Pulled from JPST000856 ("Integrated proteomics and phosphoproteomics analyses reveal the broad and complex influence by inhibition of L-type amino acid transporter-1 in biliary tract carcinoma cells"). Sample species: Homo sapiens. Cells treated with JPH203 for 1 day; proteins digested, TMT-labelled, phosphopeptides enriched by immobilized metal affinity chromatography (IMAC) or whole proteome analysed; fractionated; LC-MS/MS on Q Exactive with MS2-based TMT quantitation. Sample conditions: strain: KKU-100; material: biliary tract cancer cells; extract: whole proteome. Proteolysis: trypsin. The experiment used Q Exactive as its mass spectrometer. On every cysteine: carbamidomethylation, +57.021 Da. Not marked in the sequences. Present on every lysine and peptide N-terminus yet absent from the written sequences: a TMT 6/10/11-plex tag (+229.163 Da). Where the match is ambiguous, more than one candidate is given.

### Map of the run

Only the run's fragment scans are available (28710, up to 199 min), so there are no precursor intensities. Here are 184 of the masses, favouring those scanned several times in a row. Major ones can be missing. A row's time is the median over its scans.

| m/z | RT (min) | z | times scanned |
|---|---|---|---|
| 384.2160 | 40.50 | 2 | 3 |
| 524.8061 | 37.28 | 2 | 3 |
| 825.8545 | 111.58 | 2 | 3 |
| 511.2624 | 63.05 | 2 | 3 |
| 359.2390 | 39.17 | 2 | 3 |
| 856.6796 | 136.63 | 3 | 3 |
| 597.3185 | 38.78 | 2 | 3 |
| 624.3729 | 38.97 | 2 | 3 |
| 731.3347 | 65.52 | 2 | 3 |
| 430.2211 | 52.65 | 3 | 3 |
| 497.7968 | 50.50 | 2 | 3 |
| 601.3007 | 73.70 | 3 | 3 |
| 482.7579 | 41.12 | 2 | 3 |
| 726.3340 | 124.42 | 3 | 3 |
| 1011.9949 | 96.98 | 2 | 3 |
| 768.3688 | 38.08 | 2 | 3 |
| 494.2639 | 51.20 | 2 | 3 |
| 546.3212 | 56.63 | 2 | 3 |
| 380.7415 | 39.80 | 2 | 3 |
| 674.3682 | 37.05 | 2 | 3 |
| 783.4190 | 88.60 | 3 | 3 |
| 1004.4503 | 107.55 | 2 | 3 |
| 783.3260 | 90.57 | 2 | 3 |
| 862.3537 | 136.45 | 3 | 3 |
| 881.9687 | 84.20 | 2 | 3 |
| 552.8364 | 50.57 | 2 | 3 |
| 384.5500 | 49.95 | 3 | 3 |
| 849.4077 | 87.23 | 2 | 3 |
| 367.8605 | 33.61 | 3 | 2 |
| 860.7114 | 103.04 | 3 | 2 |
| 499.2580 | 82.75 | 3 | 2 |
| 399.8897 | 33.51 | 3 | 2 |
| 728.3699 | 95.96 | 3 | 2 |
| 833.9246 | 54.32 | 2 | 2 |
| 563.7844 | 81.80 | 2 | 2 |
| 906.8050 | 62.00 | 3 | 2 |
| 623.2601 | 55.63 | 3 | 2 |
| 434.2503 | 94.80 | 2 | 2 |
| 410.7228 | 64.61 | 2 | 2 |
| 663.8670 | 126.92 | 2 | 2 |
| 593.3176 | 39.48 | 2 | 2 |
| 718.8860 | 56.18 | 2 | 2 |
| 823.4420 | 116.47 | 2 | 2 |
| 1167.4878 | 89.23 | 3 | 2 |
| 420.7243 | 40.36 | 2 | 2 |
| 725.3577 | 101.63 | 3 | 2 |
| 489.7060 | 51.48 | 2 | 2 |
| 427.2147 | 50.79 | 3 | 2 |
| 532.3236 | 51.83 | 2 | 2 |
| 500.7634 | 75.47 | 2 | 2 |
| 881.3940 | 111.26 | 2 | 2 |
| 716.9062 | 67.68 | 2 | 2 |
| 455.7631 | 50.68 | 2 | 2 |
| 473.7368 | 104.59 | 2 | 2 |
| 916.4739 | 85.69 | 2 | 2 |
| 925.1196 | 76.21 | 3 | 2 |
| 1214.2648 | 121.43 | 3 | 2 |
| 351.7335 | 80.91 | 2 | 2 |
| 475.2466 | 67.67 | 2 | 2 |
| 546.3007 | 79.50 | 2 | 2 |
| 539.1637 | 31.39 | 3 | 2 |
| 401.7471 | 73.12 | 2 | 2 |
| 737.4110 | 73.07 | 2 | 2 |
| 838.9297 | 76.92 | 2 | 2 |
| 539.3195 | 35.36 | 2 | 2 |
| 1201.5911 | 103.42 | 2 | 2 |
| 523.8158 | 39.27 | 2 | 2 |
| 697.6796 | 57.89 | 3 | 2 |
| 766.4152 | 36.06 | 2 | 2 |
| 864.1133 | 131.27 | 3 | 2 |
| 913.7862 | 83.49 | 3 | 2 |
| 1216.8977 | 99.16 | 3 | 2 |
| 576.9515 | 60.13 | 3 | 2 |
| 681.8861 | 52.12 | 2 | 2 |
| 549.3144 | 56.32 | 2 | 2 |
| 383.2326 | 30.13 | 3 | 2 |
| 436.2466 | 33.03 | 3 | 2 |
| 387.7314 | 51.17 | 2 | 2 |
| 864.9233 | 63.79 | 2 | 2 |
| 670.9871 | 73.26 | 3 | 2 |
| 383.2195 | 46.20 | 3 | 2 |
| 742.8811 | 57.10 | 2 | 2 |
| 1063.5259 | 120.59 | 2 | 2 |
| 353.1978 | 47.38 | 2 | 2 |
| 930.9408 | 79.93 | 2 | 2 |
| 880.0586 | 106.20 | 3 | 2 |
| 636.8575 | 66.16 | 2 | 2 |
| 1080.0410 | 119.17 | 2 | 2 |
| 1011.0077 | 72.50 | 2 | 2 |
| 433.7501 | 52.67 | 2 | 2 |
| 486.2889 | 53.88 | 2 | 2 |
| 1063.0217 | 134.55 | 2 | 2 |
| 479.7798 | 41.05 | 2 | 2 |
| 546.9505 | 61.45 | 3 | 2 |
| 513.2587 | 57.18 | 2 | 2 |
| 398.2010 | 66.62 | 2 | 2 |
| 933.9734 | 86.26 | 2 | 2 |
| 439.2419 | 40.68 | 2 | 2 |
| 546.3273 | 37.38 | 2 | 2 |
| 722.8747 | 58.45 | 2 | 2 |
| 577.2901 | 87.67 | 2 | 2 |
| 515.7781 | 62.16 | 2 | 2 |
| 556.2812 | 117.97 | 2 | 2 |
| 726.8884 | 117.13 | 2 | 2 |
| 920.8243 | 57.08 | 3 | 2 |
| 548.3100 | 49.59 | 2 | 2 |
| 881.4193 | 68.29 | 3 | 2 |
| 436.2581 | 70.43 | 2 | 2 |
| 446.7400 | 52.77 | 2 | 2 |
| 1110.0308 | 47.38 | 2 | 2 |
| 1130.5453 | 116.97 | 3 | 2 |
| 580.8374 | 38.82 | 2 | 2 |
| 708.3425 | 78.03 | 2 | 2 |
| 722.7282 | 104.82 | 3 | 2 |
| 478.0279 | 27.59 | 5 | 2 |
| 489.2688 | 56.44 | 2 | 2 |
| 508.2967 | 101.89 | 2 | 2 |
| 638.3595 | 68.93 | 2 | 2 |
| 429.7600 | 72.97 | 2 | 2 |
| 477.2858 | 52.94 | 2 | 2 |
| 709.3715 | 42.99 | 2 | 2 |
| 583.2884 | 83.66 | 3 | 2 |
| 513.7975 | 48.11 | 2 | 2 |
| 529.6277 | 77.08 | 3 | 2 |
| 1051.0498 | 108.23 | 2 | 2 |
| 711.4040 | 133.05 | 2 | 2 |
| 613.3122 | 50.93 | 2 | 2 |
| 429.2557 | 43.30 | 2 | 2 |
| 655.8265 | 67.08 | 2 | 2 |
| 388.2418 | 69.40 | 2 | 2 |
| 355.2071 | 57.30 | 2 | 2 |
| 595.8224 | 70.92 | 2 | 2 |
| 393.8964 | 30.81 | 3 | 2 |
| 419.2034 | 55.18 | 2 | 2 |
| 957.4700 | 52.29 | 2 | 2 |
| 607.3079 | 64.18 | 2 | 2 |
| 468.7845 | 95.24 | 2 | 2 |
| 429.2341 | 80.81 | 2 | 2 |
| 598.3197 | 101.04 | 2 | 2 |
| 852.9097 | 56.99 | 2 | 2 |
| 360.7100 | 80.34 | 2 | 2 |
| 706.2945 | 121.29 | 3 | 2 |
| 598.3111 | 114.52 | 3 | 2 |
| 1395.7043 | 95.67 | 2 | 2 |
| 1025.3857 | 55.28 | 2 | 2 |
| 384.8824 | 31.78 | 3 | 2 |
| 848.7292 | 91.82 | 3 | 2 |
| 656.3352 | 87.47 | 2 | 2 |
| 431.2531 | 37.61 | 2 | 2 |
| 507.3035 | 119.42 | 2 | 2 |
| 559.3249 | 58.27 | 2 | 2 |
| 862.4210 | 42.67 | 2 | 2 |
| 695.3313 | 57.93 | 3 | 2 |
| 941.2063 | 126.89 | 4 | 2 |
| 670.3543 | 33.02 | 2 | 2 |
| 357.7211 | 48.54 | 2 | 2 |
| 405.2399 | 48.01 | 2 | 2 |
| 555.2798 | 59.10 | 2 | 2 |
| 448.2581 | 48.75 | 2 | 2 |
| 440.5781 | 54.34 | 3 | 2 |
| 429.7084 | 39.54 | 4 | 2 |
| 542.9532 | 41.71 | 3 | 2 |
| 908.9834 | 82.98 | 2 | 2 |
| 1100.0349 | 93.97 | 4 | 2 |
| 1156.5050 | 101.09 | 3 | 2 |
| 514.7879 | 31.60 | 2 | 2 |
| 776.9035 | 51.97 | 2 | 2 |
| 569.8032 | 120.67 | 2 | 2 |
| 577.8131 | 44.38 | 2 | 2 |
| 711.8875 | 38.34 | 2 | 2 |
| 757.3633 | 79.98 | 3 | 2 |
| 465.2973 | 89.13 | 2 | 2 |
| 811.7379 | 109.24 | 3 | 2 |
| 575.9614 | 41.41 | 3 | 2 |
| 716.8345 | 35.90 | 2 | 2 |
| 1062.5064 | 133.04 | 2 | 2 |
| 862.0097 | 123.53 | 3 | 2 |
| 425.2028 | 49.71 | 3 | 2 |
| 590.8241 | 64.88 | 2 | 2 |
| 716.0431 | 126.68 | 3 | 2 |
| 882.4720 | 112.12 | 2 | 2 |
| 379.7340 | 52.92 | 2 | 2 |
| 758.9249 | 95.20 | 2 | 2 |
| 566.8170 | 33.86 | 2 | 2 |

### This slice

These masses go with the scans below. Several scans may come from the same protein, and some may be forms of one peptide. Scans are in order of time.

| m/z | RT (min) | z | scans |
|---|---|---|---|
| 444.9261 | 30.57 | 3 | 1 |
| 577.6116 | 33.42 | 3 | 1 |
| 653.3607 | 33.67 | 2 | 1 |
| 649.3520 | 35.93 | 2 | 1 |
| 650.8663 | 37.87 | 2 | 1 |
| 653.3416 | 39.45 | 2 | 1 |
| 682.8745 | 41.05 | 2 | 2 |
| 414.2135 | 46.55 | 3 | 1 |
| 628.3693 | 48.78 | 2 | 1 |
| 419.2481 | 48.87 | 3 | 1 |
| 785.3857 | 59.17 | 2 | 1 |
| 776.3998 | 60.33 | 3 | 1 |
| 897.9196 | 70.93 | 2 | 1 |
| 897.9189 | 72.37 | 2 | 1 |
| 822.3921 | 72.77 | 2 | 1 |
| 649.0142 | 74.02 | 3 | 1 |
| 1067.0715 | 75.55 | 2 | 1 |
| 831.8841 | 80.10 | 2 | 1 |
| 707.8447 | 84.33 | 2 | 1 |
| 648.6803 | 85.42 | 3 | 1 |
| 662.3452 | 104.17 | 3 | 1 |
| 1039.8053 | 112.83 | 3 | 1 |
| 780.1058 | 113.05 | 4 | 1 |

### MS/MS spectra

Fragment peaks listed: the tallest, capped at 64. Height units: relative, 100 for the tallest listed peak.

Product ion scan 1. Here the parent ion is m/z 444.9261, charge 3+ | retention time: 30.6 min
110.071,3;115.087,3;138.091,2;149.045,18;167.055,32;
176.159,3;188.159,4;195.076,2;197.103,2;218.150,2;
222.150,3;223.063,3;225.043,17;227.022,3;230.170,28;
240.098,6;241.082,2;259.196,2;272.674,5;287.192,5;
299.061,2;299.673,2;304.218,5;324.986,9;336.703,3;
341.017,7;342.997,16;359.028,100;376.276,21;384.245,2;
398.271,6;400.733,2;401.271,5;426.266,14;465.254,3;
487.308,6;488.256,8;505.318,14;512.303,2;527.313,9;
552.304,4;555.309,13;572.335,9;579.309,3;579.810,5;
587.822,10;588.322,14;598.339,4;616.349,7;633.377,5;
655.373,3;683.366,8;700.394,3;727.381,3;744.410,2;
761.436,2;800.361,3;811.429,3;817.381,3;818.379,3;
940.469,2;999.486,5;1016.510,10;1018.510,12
Possible identities:
  GREQQEK | very high
Fragment assignments: 222.150 [b2 2+], 230.170 [cleaved tag], 259.196 [a1], 287.192 [b1], 376.276 [y1], 426.266 [b2-NH3], 487.308 [y2-H2O], 505.318 [y2], 555.309 [b3-NH3], 572.335 [b3], 616.349 [y3-NH3], 633.377 [y3], 683.366 [b4-NH3], 700.394 [b4], 744.410 [y4-NH3], 761.436 [y4], 811.429 [b5-NH3], 940.469 [b6-NH3]

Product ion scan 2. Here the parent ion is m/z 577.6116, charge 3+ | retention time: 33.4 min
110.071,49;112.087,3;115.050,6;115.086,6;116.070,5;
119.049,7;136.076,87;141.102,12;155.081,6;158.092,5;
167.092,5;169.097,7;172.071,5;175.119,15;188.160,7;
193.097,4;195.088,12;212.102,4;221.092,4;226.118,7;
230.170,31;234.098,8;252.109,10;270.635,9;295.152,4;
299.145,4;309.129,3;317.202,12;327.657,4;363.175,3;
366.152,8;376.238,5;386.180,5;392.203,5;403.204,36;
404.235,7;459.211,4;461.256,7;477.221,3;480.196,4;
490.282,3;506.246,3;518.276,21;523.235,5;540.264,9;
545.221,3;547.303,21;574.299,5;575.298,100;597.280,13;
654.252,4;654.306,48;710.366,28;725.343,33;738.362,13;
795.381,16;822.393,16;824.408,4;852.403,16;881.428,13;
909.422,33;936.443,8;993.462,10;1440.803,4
Possible identities:
  SSGGGYGGGPAGGHGGNR | very high
Fragment assignments: 110.071 [Imm-H], 112.087 [Imm-R-NH3], 115.050 [GG internal], 136.076 [Imm-Y], 141.102 [PA-CO internal], 155.081 [GP internal], 158.092 [y1-NH3], 167.092 [GH-CO internal], 169.097 [PA internal], 172.071 [GN internal], 175.119 [y1], 193.097 [GY-CO internal], 195.088 [GH internal], 212.102 [GGP internal], 221.092 [GY internal], 226.118 [GPA internal], 230.170 [cleaved tag], 252.109 [GGH internal], 270.635 [y5 2+], 299.145 [y6 2+], 309.129 [GGHG internal], 317.202 [b1], 327.657 [y7 2+], 363.175 [y8 2+], 366.152 [HGGN internal], 376.238 [a2], 386.180 [y4-NH3], 403.204 [y4], 404.235 [b2], 461.256 [b3], 477.221 [PAGGHG internal], 490.282 [a4], 518.276 [b4], 523.235 [y5-NH3], 540.264 [y5], 547.303 [a5], 575.298 [b5], 597.280 [y6], 654.306 [y7], 710.366 [a6], 725.343 [y8], 738.362 [b6], 795.381 [b7], 822.393 [y9], 824.408 [a8], 852.403 [b8], 881.428 [a9], 909.422 [b9], 936.443 [y11], 993.462 [y12]

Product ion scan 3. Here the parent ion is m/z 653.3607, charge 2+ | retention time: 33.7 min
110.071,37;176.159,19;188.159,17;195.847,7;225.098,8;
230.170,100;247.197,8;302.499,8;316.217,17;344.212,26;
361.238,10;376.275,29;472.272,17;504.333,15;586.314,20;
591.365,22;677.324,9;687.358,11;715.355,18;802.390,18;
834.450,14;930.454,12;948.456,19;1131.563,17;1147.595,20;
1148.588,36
Possible identities:
  NQNESQK | very high
Fragment assignments: 230.170 [cleaved tag], 316.217 [a1], 344.212 [b1], 376.275 [y1], 472.272 [b2], 504.333 [y2], 586.314 [b3], 591.365 [y3], 687.358 [a4], 715.355 [b4], 802.390 [b5], 834.450 [y5], 930.454 [b6]

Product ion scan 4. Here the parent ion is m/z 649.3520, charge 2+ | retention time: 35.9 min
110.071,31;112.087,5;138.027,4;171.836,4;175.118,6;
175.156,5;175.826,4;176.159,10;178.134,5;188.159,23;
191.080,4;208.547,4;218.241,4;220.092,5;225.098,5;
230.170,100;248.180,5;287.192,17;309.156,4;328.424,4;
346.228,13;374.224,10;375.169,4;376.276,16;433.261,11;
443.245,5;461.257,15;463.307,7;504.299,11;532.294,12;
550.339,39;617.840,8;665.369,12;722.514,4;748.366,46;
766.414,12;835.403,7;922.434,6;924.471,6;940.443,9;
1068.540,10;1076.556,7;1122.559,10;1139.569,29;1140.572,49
Possible identities:
  GSSATDSSK | very high
Fragment assignments: 230.170 [cleaved tag], 287.192 [b1], 346.228 [a2], 374.224 [b2], 376.276 [y1], 433.261 [a3], 443.245 [b3-H2O], 461.257 [b3], 463.307 [y2], 504.299 [a4], 532.294 [b4], 550.339 [y3], 665.369 [y4], 748.366 [b6], 766.414 [y5], 835.403 [b7], 922.434 [b8]

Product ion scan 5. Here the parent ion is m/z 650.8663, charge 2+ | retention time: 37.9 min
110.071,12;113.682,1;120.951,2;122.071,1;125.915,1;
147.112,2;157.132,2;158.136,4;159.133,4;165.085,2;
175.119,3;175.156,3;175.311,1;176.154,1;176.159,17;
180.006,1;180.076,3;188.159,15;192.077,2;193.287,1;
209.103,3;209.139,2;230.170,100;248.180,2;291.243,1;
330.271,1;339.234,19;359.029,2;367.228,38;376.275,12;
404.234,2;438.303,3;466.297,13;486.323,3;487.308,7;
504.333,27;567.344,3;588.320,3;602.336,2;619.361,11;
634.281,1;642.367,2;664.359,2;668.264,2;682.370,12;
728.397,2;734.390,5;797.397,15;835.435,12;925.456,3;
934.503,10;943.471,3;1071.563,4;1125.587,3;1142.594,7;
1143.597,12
Possible identities:
  HVTDDQK | very high
Fragment assignments: 110.071 [Imm-H], 230.170 [cleaved tag], 339.234 [a1], 367.228 [b1], 376.275 [y1], 438.303 [a2], 466.297 [b2], 486.323 [y2-H2O], 487.308 [y2-NH3], 504.333 [y2], 567.344 [b3], 602.336 [y3-NH3], 619.361 [y3], 664.359 [b4-H2O], 682.370 [b4], 734.390 [y4], 797.397 [b5], 835.435 [y5], 925.456 [b6], 934.503 [y6]

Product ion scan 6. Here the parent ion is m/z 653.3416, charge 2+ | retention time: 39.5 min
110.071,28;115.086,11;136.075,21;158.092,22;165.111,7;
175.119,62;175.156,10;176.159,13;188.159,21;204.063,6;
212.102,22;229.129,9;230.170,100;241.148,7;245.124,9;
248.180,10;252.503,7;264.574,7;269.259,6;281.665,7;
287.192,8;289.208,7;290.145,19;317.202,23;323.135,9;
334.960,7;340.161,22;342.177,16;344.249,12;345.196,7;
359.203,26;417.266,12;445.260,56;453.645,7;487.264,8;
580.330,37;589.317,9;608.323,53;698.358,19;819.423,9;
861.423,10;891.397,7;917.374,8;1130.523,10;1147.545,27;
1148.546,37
Possible identities:
  SQYPNQPSR | very high
Fragment assignments: 136.075 [Imm-Y], 158.092 [y1-NH3], 175.119 [y1], 212.102 [PN internal], 230.170 [cleaved tag], 245.124 [y2-NH3], 289.208 [a1], 317.202 [b1], 340.161 [PNQ internal], 342.177 [y3-NH3], 359.203 [y3], 417.266 [a2], 445.260 [b2], 487.264 [y4], 580.330 [a3], 608.323 [b3], 698.358 [y6], 819.423 [b5], 861.423 [y7]

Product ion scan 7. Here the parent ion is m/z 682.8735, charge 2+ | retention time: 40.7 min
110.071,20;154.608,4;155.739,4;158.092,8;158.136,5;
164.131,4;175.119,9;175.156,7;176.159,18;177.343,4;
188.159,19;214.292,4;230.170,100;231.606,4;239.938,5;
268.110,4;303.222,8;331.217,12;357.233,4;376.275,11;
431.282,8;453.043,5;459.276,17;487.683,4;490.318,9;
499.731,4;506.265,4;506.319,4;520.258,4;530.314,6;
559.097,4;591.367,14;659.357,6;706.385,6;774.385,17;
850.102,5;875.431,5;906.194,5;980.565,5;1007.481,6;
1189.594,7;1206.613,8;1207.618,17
Possible identities:
  TQAEN(+0.98)TNK | very high
Fragment assignments: 230.170 [cleaved tag], 303.222 [a1], 331.217 [b1], 376.275 [y1], 431.282 [a2], 459.276 [b2], 490.318 [y2], 530.314 [b3], 591.367 [y3], 659.357 [b4], 774.385 [b5], 875.431 [b6]

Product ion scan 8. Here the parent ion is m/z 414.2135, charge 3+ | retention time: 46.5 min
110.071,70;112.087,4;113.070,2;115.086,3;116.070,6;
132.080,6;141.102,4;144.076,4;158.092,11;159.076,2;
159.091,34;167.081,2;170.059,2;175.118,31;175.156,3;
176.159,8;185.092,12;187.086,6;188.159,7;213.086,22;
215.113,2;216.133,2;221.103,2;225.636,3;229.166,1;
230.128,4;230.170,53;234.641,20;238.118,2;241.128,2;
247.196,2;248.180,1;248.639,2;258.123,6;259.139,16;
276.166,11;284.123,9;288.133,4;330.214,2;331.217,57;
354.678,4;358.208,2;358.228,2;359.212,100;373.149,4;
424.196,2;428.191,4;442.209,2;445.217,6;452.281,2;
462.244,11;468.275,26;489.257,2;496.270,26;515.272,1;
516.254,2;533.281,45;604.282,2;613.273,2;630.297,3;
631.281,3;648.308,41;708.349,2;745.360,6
Possible identities:
  EHPDAWTR | very high
Fragment assignments: 110.071 [Imm-H], 112.087 [Imm-R-NH3], 158.092 [y1-NH3], 159.091 [Imm-W], 175.118 [y1], 185.092 [PD-CO internal], 213.086 [PD internal], 230.128 [AW-CO internal], 230.170 [cleaved tag], 248.639 [b2 2+], 258.123 [AW internal], 259.139 [y2-NH3], 276.166 [y2], 284.123 [PDA internal], 288.133 [WT internal], 331.217 [a1], 354.678 [b4 2+], 359.212 [b1], 373.149 [DAW internal], 445.217 [y3-NH3], 462.244 [y3], 468.275 [a2], 496.270 [b2], 515.272 [y4-H2O], 516.254 [y4-NH3], 533.281 [y4], 630.297 [y5-H2O], 631.281 [y5-NH3], 648.308 [y5], 708.349 [b4], 745.360 [y6]

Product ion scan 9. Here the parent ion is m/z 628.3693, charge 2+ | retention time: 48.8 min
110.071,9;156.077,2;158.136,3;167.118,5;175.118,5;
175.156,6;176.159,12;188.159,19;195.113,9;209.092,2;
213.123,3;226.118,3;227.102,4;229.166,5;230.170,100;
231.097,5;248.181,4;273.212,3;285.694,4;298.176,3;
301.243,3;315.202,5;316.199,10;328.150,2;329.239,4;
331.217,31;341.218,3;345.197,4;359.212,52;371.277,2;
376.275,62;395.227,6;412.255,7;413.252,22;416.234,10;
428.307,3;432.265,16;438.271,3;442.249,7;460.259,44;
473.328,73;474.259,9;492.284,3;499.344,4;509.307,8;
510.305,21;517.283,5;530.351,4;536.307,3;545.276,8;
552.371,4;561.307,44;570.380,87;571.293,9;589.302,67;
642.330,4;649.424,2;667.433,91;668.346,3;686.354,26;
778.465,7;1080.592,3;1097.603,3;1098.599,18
Possible identities:
  ETEPPPK | very high
Fragment assignments: 167.118 [PP-CO internal], 195.113 [PP internal], 209.092 [EP-H2O internal], 227.102 [EP internal], 230.170 [cleaved tag], 231.097 [TE internal], 328.150 [TEP internal], 331.217 [a1], 359.212 [b1], 376.275 [y1], 432.265 [a2], 442.249 [b2-H2O], 460.259 [b2], 473.328 [y2], 552.371 [y3-H2O], 561.307 [a3], 570.380 [y3], 571.293 [b3-H2O], 589.302 [b3], 649.424 [y4-H2O], 667.433 [y4], 668.346 [b4-H2O], 686.354 [b4], 778.465 [y5-H2O]

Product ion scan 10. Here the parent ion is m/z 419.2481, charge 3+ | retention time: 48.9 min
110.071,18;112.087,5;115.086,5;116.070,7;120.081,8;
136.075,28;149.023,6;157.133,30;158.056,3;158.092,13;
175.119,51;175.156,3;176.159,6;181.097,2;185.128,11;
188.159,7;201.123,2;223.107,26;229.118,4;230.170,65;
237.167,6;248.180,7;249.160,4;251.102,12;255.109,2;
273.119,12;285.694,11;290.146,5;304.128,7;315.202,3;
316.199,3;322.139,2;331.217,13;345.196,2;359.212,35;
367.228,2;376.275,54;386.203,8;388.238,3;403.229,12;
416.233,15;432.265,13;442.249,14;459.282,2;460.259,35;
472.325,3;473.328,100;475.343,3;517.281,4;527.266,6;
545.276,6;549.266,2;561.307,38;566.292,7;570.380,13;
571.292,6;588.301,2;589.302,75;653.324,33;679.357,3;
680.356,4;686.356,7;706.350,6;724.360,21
Same neutral mass as scan 9, in a different charge state and at about the same time. Recurring here: scan 9's b1, b2, b3, b4, y1, y2 and y3.
Possible identities:
  ETEPPPK | very high
Fragment assignments: 230.170 [cleaved tag], 237.167 [y2 2+], 285.694 [y3 2+], 331.217 [a1], 359.212 [b1], 376.275 [y1], 432.265 [a2], 442.249 [b2-H2O], 460.259 [b2], 473.328 [y2], 561.307 [a3], 570.380 [y3], 571.292 [b3-H2O], 589.302 [b3], 686.356 [b4]

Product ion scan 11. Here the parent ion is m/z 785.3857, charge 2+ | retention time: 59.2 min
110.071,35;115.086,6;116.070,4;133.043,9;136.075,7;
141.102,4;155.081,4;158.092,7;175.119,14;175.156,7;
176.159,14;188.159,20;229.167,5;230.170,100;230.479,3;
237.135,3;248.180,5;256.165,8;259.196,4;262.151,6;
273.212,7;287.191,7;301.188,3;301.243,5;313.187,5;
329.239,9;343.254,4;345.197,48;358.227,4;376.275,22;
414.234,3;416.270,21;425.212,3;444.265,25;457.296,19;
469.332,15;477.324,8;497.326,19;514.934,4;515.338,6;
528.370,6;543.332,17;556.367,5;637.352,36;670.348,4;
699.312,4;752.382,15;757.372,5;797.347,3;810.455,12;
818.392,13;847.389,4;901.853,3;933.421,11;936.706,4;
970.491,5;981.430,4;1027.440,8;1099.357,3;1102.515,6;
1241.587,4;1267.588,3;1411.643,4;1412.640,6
Possible identities:
  DVVCDN(+0.98)CTK | very high
Fragment assignments: 133.043 [Imm-C(cam)], 230.170 [cleaved tag], 345.197 [b1], 376.275 [y1], 416.270 [a2], 444.265 [b2], 477.324 [y2], 515.338 [a3], 543.332 [b3], 637.352 [y3], 752.382 [y4], 818.392 [b5], 933.421 [b6], 1027.440 [y6]

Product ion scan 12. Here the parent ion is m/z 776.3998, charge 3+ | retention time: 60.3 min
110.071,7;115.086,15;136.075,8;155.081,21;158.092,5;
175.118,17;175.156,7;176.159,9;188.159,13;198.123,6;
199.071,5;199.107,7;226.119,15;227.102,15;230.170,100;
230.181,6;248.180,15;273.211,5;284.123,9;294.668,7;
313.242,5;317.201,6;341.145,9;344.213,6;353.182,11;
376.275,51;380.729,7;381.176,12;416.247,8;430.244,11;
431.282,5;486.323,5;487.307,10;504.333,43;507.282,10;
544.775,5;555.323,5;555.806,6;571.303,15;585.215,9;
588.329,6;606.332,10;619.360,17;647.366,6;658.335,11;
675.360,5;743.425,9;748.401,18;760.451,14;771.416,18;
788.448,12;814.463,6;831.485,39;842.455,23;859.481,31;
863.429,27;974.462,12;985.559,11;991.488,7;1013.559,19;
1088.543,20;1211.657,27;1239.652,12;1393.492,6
Possible identities:
  SRDSLAPGPEPQDEDQK | very high
Fragment assignments: 155.081 [PG internal], 198.123 [PQ-CO internal], 199.107 [PE-CO internal], 226.119 [PQ internal], 227.102 [PE internal], 230.170 [cleaved tag], 284.123 [GPE internal], 294.668 [b3 2+], 317.201 [b1], 341.145 [PQD internal], 376.275 [y1], 381.176 [PGPE internal], 430.244 [b6 2+], 486.323 [y2-H2O], 487.307 [y2-NH3], 504.333 [y2], 507.282 [b8 2+], 544.775 [y7 2+], 555.806 [b9 2+], 571.303 [b3-NH3], 585.215 [PQDED internal], 588.329 [b3], 619.360 [y3], 647.366 [a4], 658.335 [b4-NH3], 675.360 [b4], 748.401 [y4], 760.451 [a5], 771.416 [b5-NH3], 788.448 [b5], 831.485 [a6], 842.455 [b6-NH3], 859.481 [b6], 863.429 [y5], 974.462 [y6-NH3], 985.559 [a8], 991.488 [y6], 1013.559 [b8], 1088.543 [y7], 1211.657 [a10], 1239.652 [b10]

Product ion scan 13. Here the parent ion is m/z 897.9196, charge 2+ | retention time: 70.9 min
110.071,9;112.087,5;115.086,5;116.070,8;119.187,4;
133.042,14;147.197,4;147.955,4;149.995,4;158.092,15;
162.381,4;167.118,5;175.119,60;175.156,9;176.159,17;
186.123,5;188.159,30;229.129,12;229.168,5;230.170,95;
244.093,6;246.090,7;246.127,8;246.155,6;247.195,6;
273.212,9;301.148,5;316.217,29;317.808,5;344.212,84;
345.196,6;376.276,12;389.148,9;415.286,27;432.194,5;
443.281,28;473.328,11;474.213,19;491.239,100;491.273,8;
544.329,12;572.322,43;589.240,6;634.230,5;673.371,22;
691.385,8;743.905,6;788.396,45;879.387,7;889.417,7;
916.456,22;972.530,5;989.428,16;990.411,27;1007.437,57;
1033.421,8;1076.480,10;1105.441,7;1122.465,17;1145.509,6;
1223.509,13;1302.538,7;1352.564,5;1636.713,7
Possible identities:
  NVETN(+0.98)QCLDNMAR | very high
Fragment assignments: 112.087 [Imm-R-NH3], 133.042 [Imm-C(cam)], 158.092 [y1-NH3], 175.119 [y1], 229.129 [y2-NH3], 230.170 [cleaved tag], 244.093 [N(+0.98)Q internal], 246.090 [NM internal], 246.155 [y2], 316.217 [a1], 344.212 [b1], 389.148 [CLD internal], 415.286 [a2], 443.281 [b2], 474.213 [y4-NH3], 491.239 [y4], 544.329 [a3], 572.322 [b3], 589.240 [y5-NH3], 673.371 [b4], 788.396 [b5], 879.387 [y7], 916.456 [b6], 989.428 [y8-H2O], 990.411 [y8-NH3], 1007.437 [y8], 1076.480 [b7], 1105.441 [y9-NH3], 1122.465 [y9], 1223.509 [y10], 1352.564 [y11]

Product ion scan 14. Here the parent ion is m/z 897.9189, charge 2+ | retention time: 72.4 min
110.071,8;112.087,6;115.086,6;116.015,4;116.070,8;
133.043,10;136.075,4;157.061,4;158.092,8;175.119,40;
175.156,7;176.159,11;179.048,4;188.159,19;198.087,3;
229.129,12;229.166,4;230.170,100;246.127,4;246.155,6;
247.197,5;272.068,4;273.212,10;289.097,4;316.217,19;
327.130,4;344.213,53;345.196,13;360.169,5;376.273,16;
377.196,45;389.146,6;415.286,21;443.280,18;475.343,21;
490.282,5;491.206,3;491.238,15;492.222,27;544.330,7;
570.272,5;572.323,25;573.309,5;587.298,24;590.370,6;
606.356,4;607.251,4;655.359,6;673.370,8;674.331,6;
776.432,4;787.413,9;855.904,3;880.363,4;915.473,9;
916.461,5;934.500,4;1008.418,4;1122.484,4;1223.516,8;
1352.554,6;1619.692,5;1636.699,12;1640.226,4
Same precursor as scan 13. A modification may sit on another residue here, which would move the fragments between the two sites. The peaks in common include that scan's b1, b2, b3, b4, y1, y2, y10 and y11.
Possible identities:
  NVETNQCLDN(+0.98)MAR | very high
Fragment assignments: 112.087 [Imm-R-NH3], 133.043 [Imm-C(cam)], 158.092 [y1-NH3], 175.119 [y1], 229.129 [y2-NH3], 230.170 [cleaved tag], 246.155 [y2], 289.097 [QC internal], 316.217 [a1], 344.213 [b1], 360.169 [y3-NH3], 377.196 [y3], 389.146 [CLD internal], 415.286 [a2], 443.280 [b2], 492.222 [y4], 544.330 [a3], 572.323 [b3], 607.251 [y5], 655.359 [b4-H2O], 673.370 [b4], 787.413 [b5], 880.363 [y7], 915.473 [b6], 1008.418 [y8], 1223.516 [y10], 1352.554 [y11]

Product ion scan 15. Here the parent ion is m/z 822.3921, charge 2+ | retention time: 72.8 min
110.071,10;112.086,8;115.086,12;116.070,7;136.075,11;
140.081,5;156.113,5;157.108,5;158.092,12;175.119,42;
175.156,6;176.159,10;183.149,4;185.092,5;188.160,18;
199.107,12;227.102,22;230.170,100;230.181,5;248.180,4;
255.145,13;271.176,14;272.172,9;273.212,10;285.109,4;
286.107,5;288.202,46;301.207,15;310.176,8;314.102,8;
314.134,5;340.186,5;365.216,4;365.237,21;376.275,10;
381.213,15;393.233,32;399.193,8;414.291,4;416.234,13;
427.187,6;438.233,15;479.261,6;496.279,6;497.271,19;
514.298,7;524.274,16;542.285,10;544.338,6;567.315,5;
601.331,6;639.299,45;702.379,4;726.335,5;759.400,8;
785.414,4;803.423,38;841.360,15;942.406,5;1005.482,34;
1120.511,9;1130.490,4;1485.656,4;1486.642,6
Possible identities:
  YMN(+0.98)SDTTSPELR | very high
Fragment assignments: 112.086 [Imm-R-NH3], 136.075 [Imm-Y], 157.108 [y1-H2O], 158.092 [y1-NH3], 175.119 [y1], 185.092 [SP internal], 199.107 [PE-CO internal], 227.102 [PE internal], 230.170 [cleaved tag], 271.176 [y2-NH3], 288.202 [y2], 314.134 [SPE internal], 340.186 [PEL internal], 365.237 [a1], 393.233 [b1], 496.279 [a2], 497.271 [y4-NH3], 514.298 [y4], 524.274 [b2], 601.331 [y5], 639.299 [b3], 702.379 [y6], 726.335 [b4], 785.414 [y7-H2O], 803.423 [y7], 841.360 [b5], 942.406 [b6], 1005.482 [y9], 1120.511 [y10], 1130.490 [b8]

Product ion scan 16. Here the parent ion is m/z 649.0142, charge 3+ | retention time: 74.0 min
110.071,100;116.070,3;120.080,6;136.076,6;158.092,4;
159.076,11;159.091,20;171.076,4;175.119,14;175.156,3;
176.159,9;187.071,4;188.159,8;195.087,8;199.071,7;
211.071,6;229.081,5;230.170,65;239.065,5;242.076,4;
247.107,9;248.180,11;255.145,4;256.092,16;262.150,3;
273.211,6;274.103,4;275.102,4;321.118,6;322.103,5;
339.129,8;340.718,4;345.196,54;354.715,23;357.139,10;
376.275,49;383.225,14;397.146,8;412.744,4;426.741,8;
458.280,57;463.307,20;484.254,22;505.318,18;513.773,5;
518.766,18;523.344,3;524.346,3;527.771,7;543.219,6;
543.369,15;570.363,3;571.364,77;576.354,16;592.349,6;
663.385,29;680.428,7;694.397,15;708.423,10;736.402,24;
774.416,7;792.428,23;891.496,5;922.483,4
Possible identities:
  N(+0.98)IIHGSDSVESAEK | very high
Fragment assignments: 110.071 [Imm-H], 159.076 [SA internal], 195.087 [HG internal], 230.170 [cleaved tag], 345.196 [b1], 354.715 [b4 2+], 376.275 [y1], 383.225 [b5 2+], 397.146 [HGSD internal], 426.741 [b6 2+], 458.280 [b2], 484.254 [b7 2+], 505.318 [y2], 518.766 [b8-H2O 2+], 527.771 [b8 2+], 543.369 [a3], 571.364 [b3], 576.354 [y3], 663.385 [y4], 680.428 [a4], 708.423 [b4], 774.416 [y5-H2O], 792.428 [y5], 891.496 [y6]

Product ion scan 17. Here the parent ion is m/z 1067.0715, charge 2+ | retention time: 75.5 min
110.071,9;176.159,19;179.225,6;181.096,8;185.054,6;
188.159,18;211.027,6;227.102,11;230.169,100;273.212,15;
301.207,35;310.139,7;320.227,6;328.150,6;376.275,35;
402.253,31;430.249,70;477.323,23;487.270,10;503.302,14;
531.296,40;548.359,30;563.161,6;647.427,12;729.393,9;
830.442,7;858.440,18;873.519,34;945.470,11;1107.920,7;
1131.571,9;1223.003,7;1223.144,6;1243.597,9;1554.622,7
Possible identities:
  AETPTESVSEPEVATK | very high
Fragment assignments: 227.102 [EP internal], 230.169 [cleaved tag], 273.212 [a1], 301.207 [b1], 310.139 [ETP-H2O internal], 328.150 [ETP internal], 376.275 [y1], 402.253 [a2], 430.249 [b2], 477.323 [y2], 503.302 [a3], 531.296 [b3], 548.359 [y3], 647.427 [y4], 729.393 [b5], 830.442 [a6], 858.440 [b6], 873.519 [y6], 945.470 [b7], 1131.571 [b9]

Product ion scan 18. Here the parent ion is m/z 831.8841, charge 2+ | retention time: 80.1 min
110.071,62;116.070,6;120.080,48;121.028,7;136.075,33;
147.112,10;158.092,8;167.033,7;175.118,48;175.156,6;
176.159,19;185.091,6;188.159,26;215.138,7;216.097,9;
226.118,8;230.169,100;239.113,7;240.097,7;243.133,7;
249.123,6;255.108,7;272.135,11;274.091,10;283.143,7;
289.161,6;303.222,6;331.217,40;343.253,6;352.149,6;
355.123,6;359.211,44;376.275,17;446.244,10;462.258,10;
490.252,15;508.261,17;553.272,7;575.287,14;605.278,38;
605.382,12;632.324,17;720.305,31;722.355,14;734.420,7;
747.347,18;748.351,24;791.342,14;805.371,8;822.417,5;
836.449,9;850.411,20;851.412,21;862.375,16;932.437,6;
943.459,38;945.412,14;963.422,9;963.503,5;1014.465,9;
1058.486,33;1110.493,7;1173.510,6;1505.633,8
Possible identities:
  EMN(+0.98)DAATFYTNR | very high
Fragment assignments: 120.080 [Imm-F], 136.075 [Imm-Y], 158.092 [y1-NH3], 175.118 [y1], 216.097 [TN internal], 230.169 [cleaved tag], 249.123 [TF internal], 272.135 [y2-NH3], 289.161 [y2], 331.217 [a1], 359.211 [b1], 462.258 [a2], 490.252 [b2], 553.272 [y4], 605.278 [b3], 720.305 [b4], 791.342 [b5], 862.375 [b6], 943.459 [y8], 945.412 [b7-H2O], 963.422 [b7], 1058.486 [y9], 1110.493 [b8], 1173.510 [y10]

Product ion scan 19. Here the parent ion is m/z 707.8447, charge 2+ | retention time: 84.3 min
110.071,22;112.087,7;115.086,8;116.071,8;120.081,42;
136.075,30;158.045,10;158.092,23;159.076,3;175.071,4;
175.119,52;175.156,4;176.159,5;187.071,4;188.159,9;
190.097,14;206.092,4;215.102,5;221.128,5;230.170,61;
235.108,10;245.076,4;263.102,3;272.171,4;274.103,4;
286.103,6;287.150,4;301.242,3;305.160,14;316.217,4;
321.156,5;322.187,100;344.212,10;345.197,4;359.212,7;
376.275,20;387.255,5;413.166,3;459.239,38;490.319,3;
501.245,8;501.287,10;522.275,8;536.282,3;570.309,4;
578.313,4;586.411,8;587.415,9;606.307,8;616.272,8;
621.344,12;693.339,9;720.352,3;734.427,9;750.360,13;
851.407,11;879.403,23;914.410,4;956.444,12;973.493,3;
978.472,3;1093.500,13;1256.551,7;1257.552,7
Possible identities:
  NDFSGEVDFR | very high
Fragment assignments: 112.087 [Imm-R-NH3], 120.081 [Imm-F], 158.092 [y1-NH3], 159.076 [GE-CO internal], 175.119 [y1], 187.071 [GE internal], 215.102 [VD internal], 230.170 [cleaved tag], 235.108 [FS internal], 263.102 [DF internal], 274.103 [SGE internal], 305.160 [y2-NH3], 316.217 [a1], 322.187 [y2], 344.212 [b1], 459.239 [b2], 536.282 [y4], 578.313 [a3], 606.307 [b3], 693.339 [b4], 750.360 [b5], 851.407 [a6], 879.403 [b6], 956.444 [y8], 978.472 [b7], 1093.500 [b8]

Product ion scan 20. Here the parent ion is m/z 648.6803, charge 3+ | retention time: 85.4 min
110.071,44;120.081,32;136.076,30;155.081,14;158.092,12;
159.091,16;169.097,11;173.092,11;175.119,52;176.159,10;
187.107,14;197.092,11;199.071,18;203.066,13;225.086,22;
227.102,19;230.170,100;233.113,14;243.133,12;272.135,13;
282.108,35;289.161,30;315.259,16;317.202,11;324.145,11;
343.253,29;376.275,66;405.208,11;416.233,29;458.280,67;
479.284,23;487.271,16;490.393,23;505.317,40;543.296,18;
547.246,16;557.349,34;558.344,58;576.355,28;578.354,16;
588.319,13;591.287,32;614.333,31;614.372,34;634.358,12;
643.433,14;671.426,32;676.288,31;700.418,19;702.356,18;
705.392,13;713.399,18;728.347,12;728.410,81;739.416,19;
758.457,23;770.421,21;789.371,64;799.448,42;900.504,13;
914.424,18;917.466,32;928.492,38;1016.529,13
Possible identities:
  SPEAVGPELEAEEK as its M+1 isotope | high
Fragment assignments: 230.170 [cleaved tag], 317.202 [b1], 376.275 [y1], 505.317 [y2], 543.296 [b3], 614.333 [b4], 634.358 [y3], 705.392 [y4], 713.399 [b5], 770.421 [b6]

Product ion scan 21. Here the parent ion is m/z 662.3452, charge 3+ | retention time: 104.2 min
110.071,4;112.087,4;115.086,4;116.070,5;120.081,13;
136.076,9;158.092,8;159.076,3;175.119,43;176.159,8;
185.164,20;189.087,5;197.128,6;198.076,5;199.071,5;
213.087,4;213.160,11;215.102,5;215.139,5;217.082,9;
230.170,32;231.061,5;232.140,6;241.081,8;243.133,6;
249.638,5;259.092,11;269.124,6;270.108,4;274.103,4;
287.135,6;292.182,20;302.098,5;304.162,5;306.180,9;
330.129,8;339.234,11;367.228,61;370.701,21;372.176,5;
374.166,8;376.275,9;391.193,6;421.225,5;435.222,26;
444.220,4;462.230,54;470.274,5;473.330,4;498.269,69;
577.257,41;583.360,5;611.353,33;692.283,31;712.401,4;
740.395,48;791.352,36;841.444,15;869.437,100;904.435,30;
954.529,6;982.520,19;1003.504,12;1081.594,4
Possible identities:
  HMIEEIVLVDDASER | very high
Fragment assignments: 110.071 [Imm-H], 112.087 [Imm-R-NH3], 158.092 [y1-NH3], 159.076 [AS internal], 175.119 [y1], 185.164 [IV-CO internal], 189.087 [SE-CO internal], 199.071 [SE-H2O internal], 213.160 [IV internal], 215.102 [VD internal], 215.139 [IE-CO internal], 217.082 [SE internal], 230.170 [cleaved tag], 231.061 [DD internal], 241.081 [EE-H2O internal], 243.133 [IE internal], 249.638 [b2 2+], 259.092 [EE internal], 274.103 [DAS internal], 287.135 [y2-NH3], 302.098 [DDA internal], 304.162 [y2], 306.180 [b3 2+], 330.129 [VDD internal], 339.234 [a1], 367.228 [b1], 370.701 [b4 2+], 372.176 [IEE internal], 374.166 [y3-NH3], 391.193 [y3], 435.222 [b5 2+], 444.220 [y4-H2O], 462.230 [y4], 470.274 [a2], 498.269 [b2], 577.257 [y5], 583.360 [a3], 611.353 [b3], 692.283 [y6], 712.401 [a4], 740.395 [b4], 791.352 [y7], 841.444 [b13 2+], 869.437 [b5], 904.435 [y8], 954.529 [a6], 982.520 [b6], 1003.504 [y9], 1081.594 [b7]

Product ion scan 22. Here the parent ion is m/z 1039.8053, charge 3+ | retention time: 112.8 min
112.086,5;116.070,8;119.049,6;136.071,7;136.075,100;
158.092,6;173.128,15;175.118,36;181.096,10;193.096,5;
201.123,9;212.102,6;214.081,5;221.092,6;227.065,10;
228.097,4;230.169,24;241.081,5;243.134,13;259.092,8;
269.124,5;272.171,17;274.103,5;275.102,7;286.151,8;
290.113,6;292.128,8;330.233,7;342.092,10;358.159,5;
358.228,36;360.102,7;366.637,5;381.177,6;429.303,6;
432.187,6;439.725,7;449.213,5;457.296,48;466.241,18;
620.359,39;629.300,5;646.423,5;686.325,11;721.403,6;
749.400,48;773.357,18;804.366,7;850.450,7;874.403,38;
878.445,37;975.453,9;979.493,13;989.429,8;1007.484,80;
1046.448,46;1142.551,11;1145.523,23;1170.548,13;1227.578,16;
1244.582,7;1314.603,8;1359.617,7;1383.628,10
Possible identities:
  QVYEEEYGSSLEDDVVGDTSGYYQR | very high
Fragment assignments: 112.086 [Imm-R-NH3], 136.075 [Imm-Y], 158.092 [y1-NH3], 173.128 [SL-CO internal], 175.118 [y1], 193.096 [YG-CO internal], 201.123 [SL internal], 221.092 [YG internal], 230.169 [cleaved tag], 241.081 [EE-H2O internal], 243.134 [LE internal], 259.092 [EE internal], 274.103 [GDT internal], 286.151 [y2-NH3], 292.128 [YQ internal], 330.233 [a1], 342.092 [EDD-H2O internal], 358.159 [LED internal], 358.228 [b1], 360.102 [EDD internal], 429.303 [a2], 449.213 [y3-NH3], 457.296 [b2], 466.241 [y3], 620.359 [b3], 629.300 [y4], 686.325 [y5], 721.403 [a4], 749.400 [b4], 773.357 [y6], 850.450 [a5], 874.403 [y7], 878.445 [b5], 979.493 [a6], 989.429 [y8], 1007.484 [b6], 1046.448 [y9], 1142.551 [a7], 1145.523 [y10], 1170.548 [b7], 1227.578 [b8], 1244.582 [y11], 1314.603 [b9], 1359.617 [y12], 1383.628 [b10-H2O]

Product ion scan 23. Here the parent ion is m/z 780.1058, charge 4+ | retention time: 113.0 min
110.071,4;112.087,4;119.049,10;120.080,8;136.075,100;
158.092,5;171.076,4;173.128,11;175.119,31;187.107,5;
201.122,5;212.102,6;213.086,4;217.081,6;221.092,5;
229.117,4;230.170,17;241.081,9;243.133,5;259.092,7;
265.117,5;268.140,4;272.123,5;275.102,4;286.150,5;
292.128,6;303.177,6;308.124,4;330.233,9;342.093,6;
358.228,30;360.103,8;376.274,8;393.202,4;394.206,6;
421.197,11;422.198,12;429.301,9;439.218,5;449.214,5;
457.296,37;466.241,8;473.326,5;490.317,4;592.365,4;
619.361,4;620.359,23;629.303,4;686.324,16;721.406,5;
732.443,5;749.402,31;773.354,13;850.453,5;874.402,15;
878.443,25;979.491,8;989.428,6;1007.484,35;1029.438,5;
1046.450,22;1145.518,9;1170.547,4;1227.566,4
The same neutral mass as scan 22, in a different charge state and at about the same time. Shared peaks include that scan's y3, y4, y5, y6, y7, y8, y9 and y10.
Possible identities:
  QVYEEEYGSSLEDDVVGDTSGYYQR | very high
Fragment assignments: 112.087 [Imm-R-NH3], 136.075 [Imm-Y], 158.092 [y1-NH3], 173.128 [SL-CO internal], 175.119 [y1], 201.122 [SL internal], 217.081 [DT internal], 221.092 [YG internal], 230.170 [cleaved tag], 241.081 [EE-H2O internal], 243.133 [LE internal], 259.092 [EE internal], 272.123 [VGD internal], 286.150 [y2-NH3], 292.128 [YQ internal], 303.177 [y2], 308.124 [YGS internal], 330.233 [a1], 342.093 [EDD-H2O internal], 358.228 [b1], 360.103 [EDD internal], 429.301 [a2], 449.214 [y3-NH3], 457.296 [b2], 466.241 [y3], 592.365 [a3], 620.359 [b3], 629.303 [y4], 686.324 [y5], 721.406 [a4], 749.402 [b4], 773.354 [y6], 850.453 [a5], 874.402 [y7], 878.443 [b5], 979.491 [a6], 989.428 [y8], 1007.484 [b6], 1046.450 [y9], 1145.518 [y10], 1170.547 [b7], 1227.566 [b8]

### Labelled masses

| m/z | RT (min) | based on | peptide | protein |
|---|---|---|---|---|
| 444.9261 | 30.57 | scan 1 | GREQQEK | SIN3A |
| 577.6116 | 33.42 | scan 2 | SSGGGYGGGPAGGHGGNR | DHX36 |
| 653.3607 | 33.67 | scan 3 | NQNESQK | PWWP2A |
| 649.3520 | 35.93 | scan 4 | GSSATDSSK | PWWP2A |
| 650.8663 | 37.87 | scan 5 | HVTDDQK | CAP2 |
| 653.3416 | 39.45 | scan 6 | SQYPNQPSR | NR2F1 |
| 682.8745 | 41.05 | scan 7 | TQAEN(+0.98)TNK | BCAP29 |
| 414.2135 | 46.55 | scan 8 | EHPDAWTR | XPO1 |
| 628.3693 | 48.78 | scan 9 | ETEPPPK | LIG1 |
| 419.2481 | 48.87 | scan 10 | ETEPPPK | LIG1 |
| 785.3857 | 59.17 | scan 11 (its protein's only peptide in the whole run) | DVVCDN(+0.98)CTK | USP30 (rests on one peptide) |
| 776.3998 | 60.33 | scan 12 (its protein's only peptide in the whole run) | SRDSLAPGPEPQDEDQK | ARHGEF10 (rests on one peptide) |
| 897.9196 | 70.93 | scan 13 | NVETN(+0.98)QCLDNMAR | GALNT1 |
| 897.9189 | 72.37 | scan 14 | NVETNQCLDN(+0.98)MAR | GALNT1 |
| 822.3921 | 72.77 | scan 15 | YMN(+0.98)SDTTSPELR | SIN3A |
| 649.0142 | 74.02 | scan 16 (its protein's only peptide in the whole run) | N(+0.98)IIHGSDSVESAEK | NME1 (rests on one peptide) |
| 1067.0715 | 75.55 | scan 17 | AETPTESVSEPEVATK | LIG1 |
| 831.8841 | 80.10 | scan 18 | EMN(+0.98)DAATFYTNR | CAP2 |
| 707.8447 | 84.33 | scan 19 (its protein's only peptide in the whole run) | NDFSGEVDFR | AHR (rests on one peptide) |
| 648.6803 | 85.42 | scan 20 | SPEAVGPELEAEEK as its M+1 isotope | PWWP2A |
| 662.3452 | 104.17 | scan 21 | HMIEEIVLVDDASER | GALNT1 |
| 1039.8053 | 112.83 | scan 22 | QVYEEEYGSSLEDDVVGDTSGYYQR | ANXA5 |
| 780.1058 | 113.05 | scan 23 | QVYEEEYGSSLEDDVVGDTSGYYQR | ANXA5 |

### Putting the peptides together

- Scans 1 and 15: 2 peptides of Paired amphipathic helix protein Sin3a (SIN3A, Q96ST3). These scans cover residues 1105-1116 and 1139-1145 of its 1273 residues.
- Scans 3, 4 and 20: 3 peptides of PWWP domain-containing protein 2A (PWWP2A, Q96N64). These scans cover residues 81-94, 339-347 and 375-381 of its 755 residues.
- Scans 5 and 18: 2 peptides of Adenylyl cyclase-associated protein 2 (CAP2, P40123). These scans cover residues 158-169 and 279-285 of its 477 residues.
- Scans 9, 10 and 17: 2 peptides of DNA ligase 1 (LIG1, P18858). These scans cover residues 30-36 and 193-208 of its 919 residues.
- Scans 13, 14 and 21: 2 peptides of Polypeptide N-acetylgalactosaminyltransferase 1 (GALNT1, Q10472). These scans cover residues 146-160 and 436-448 of its 559 residues.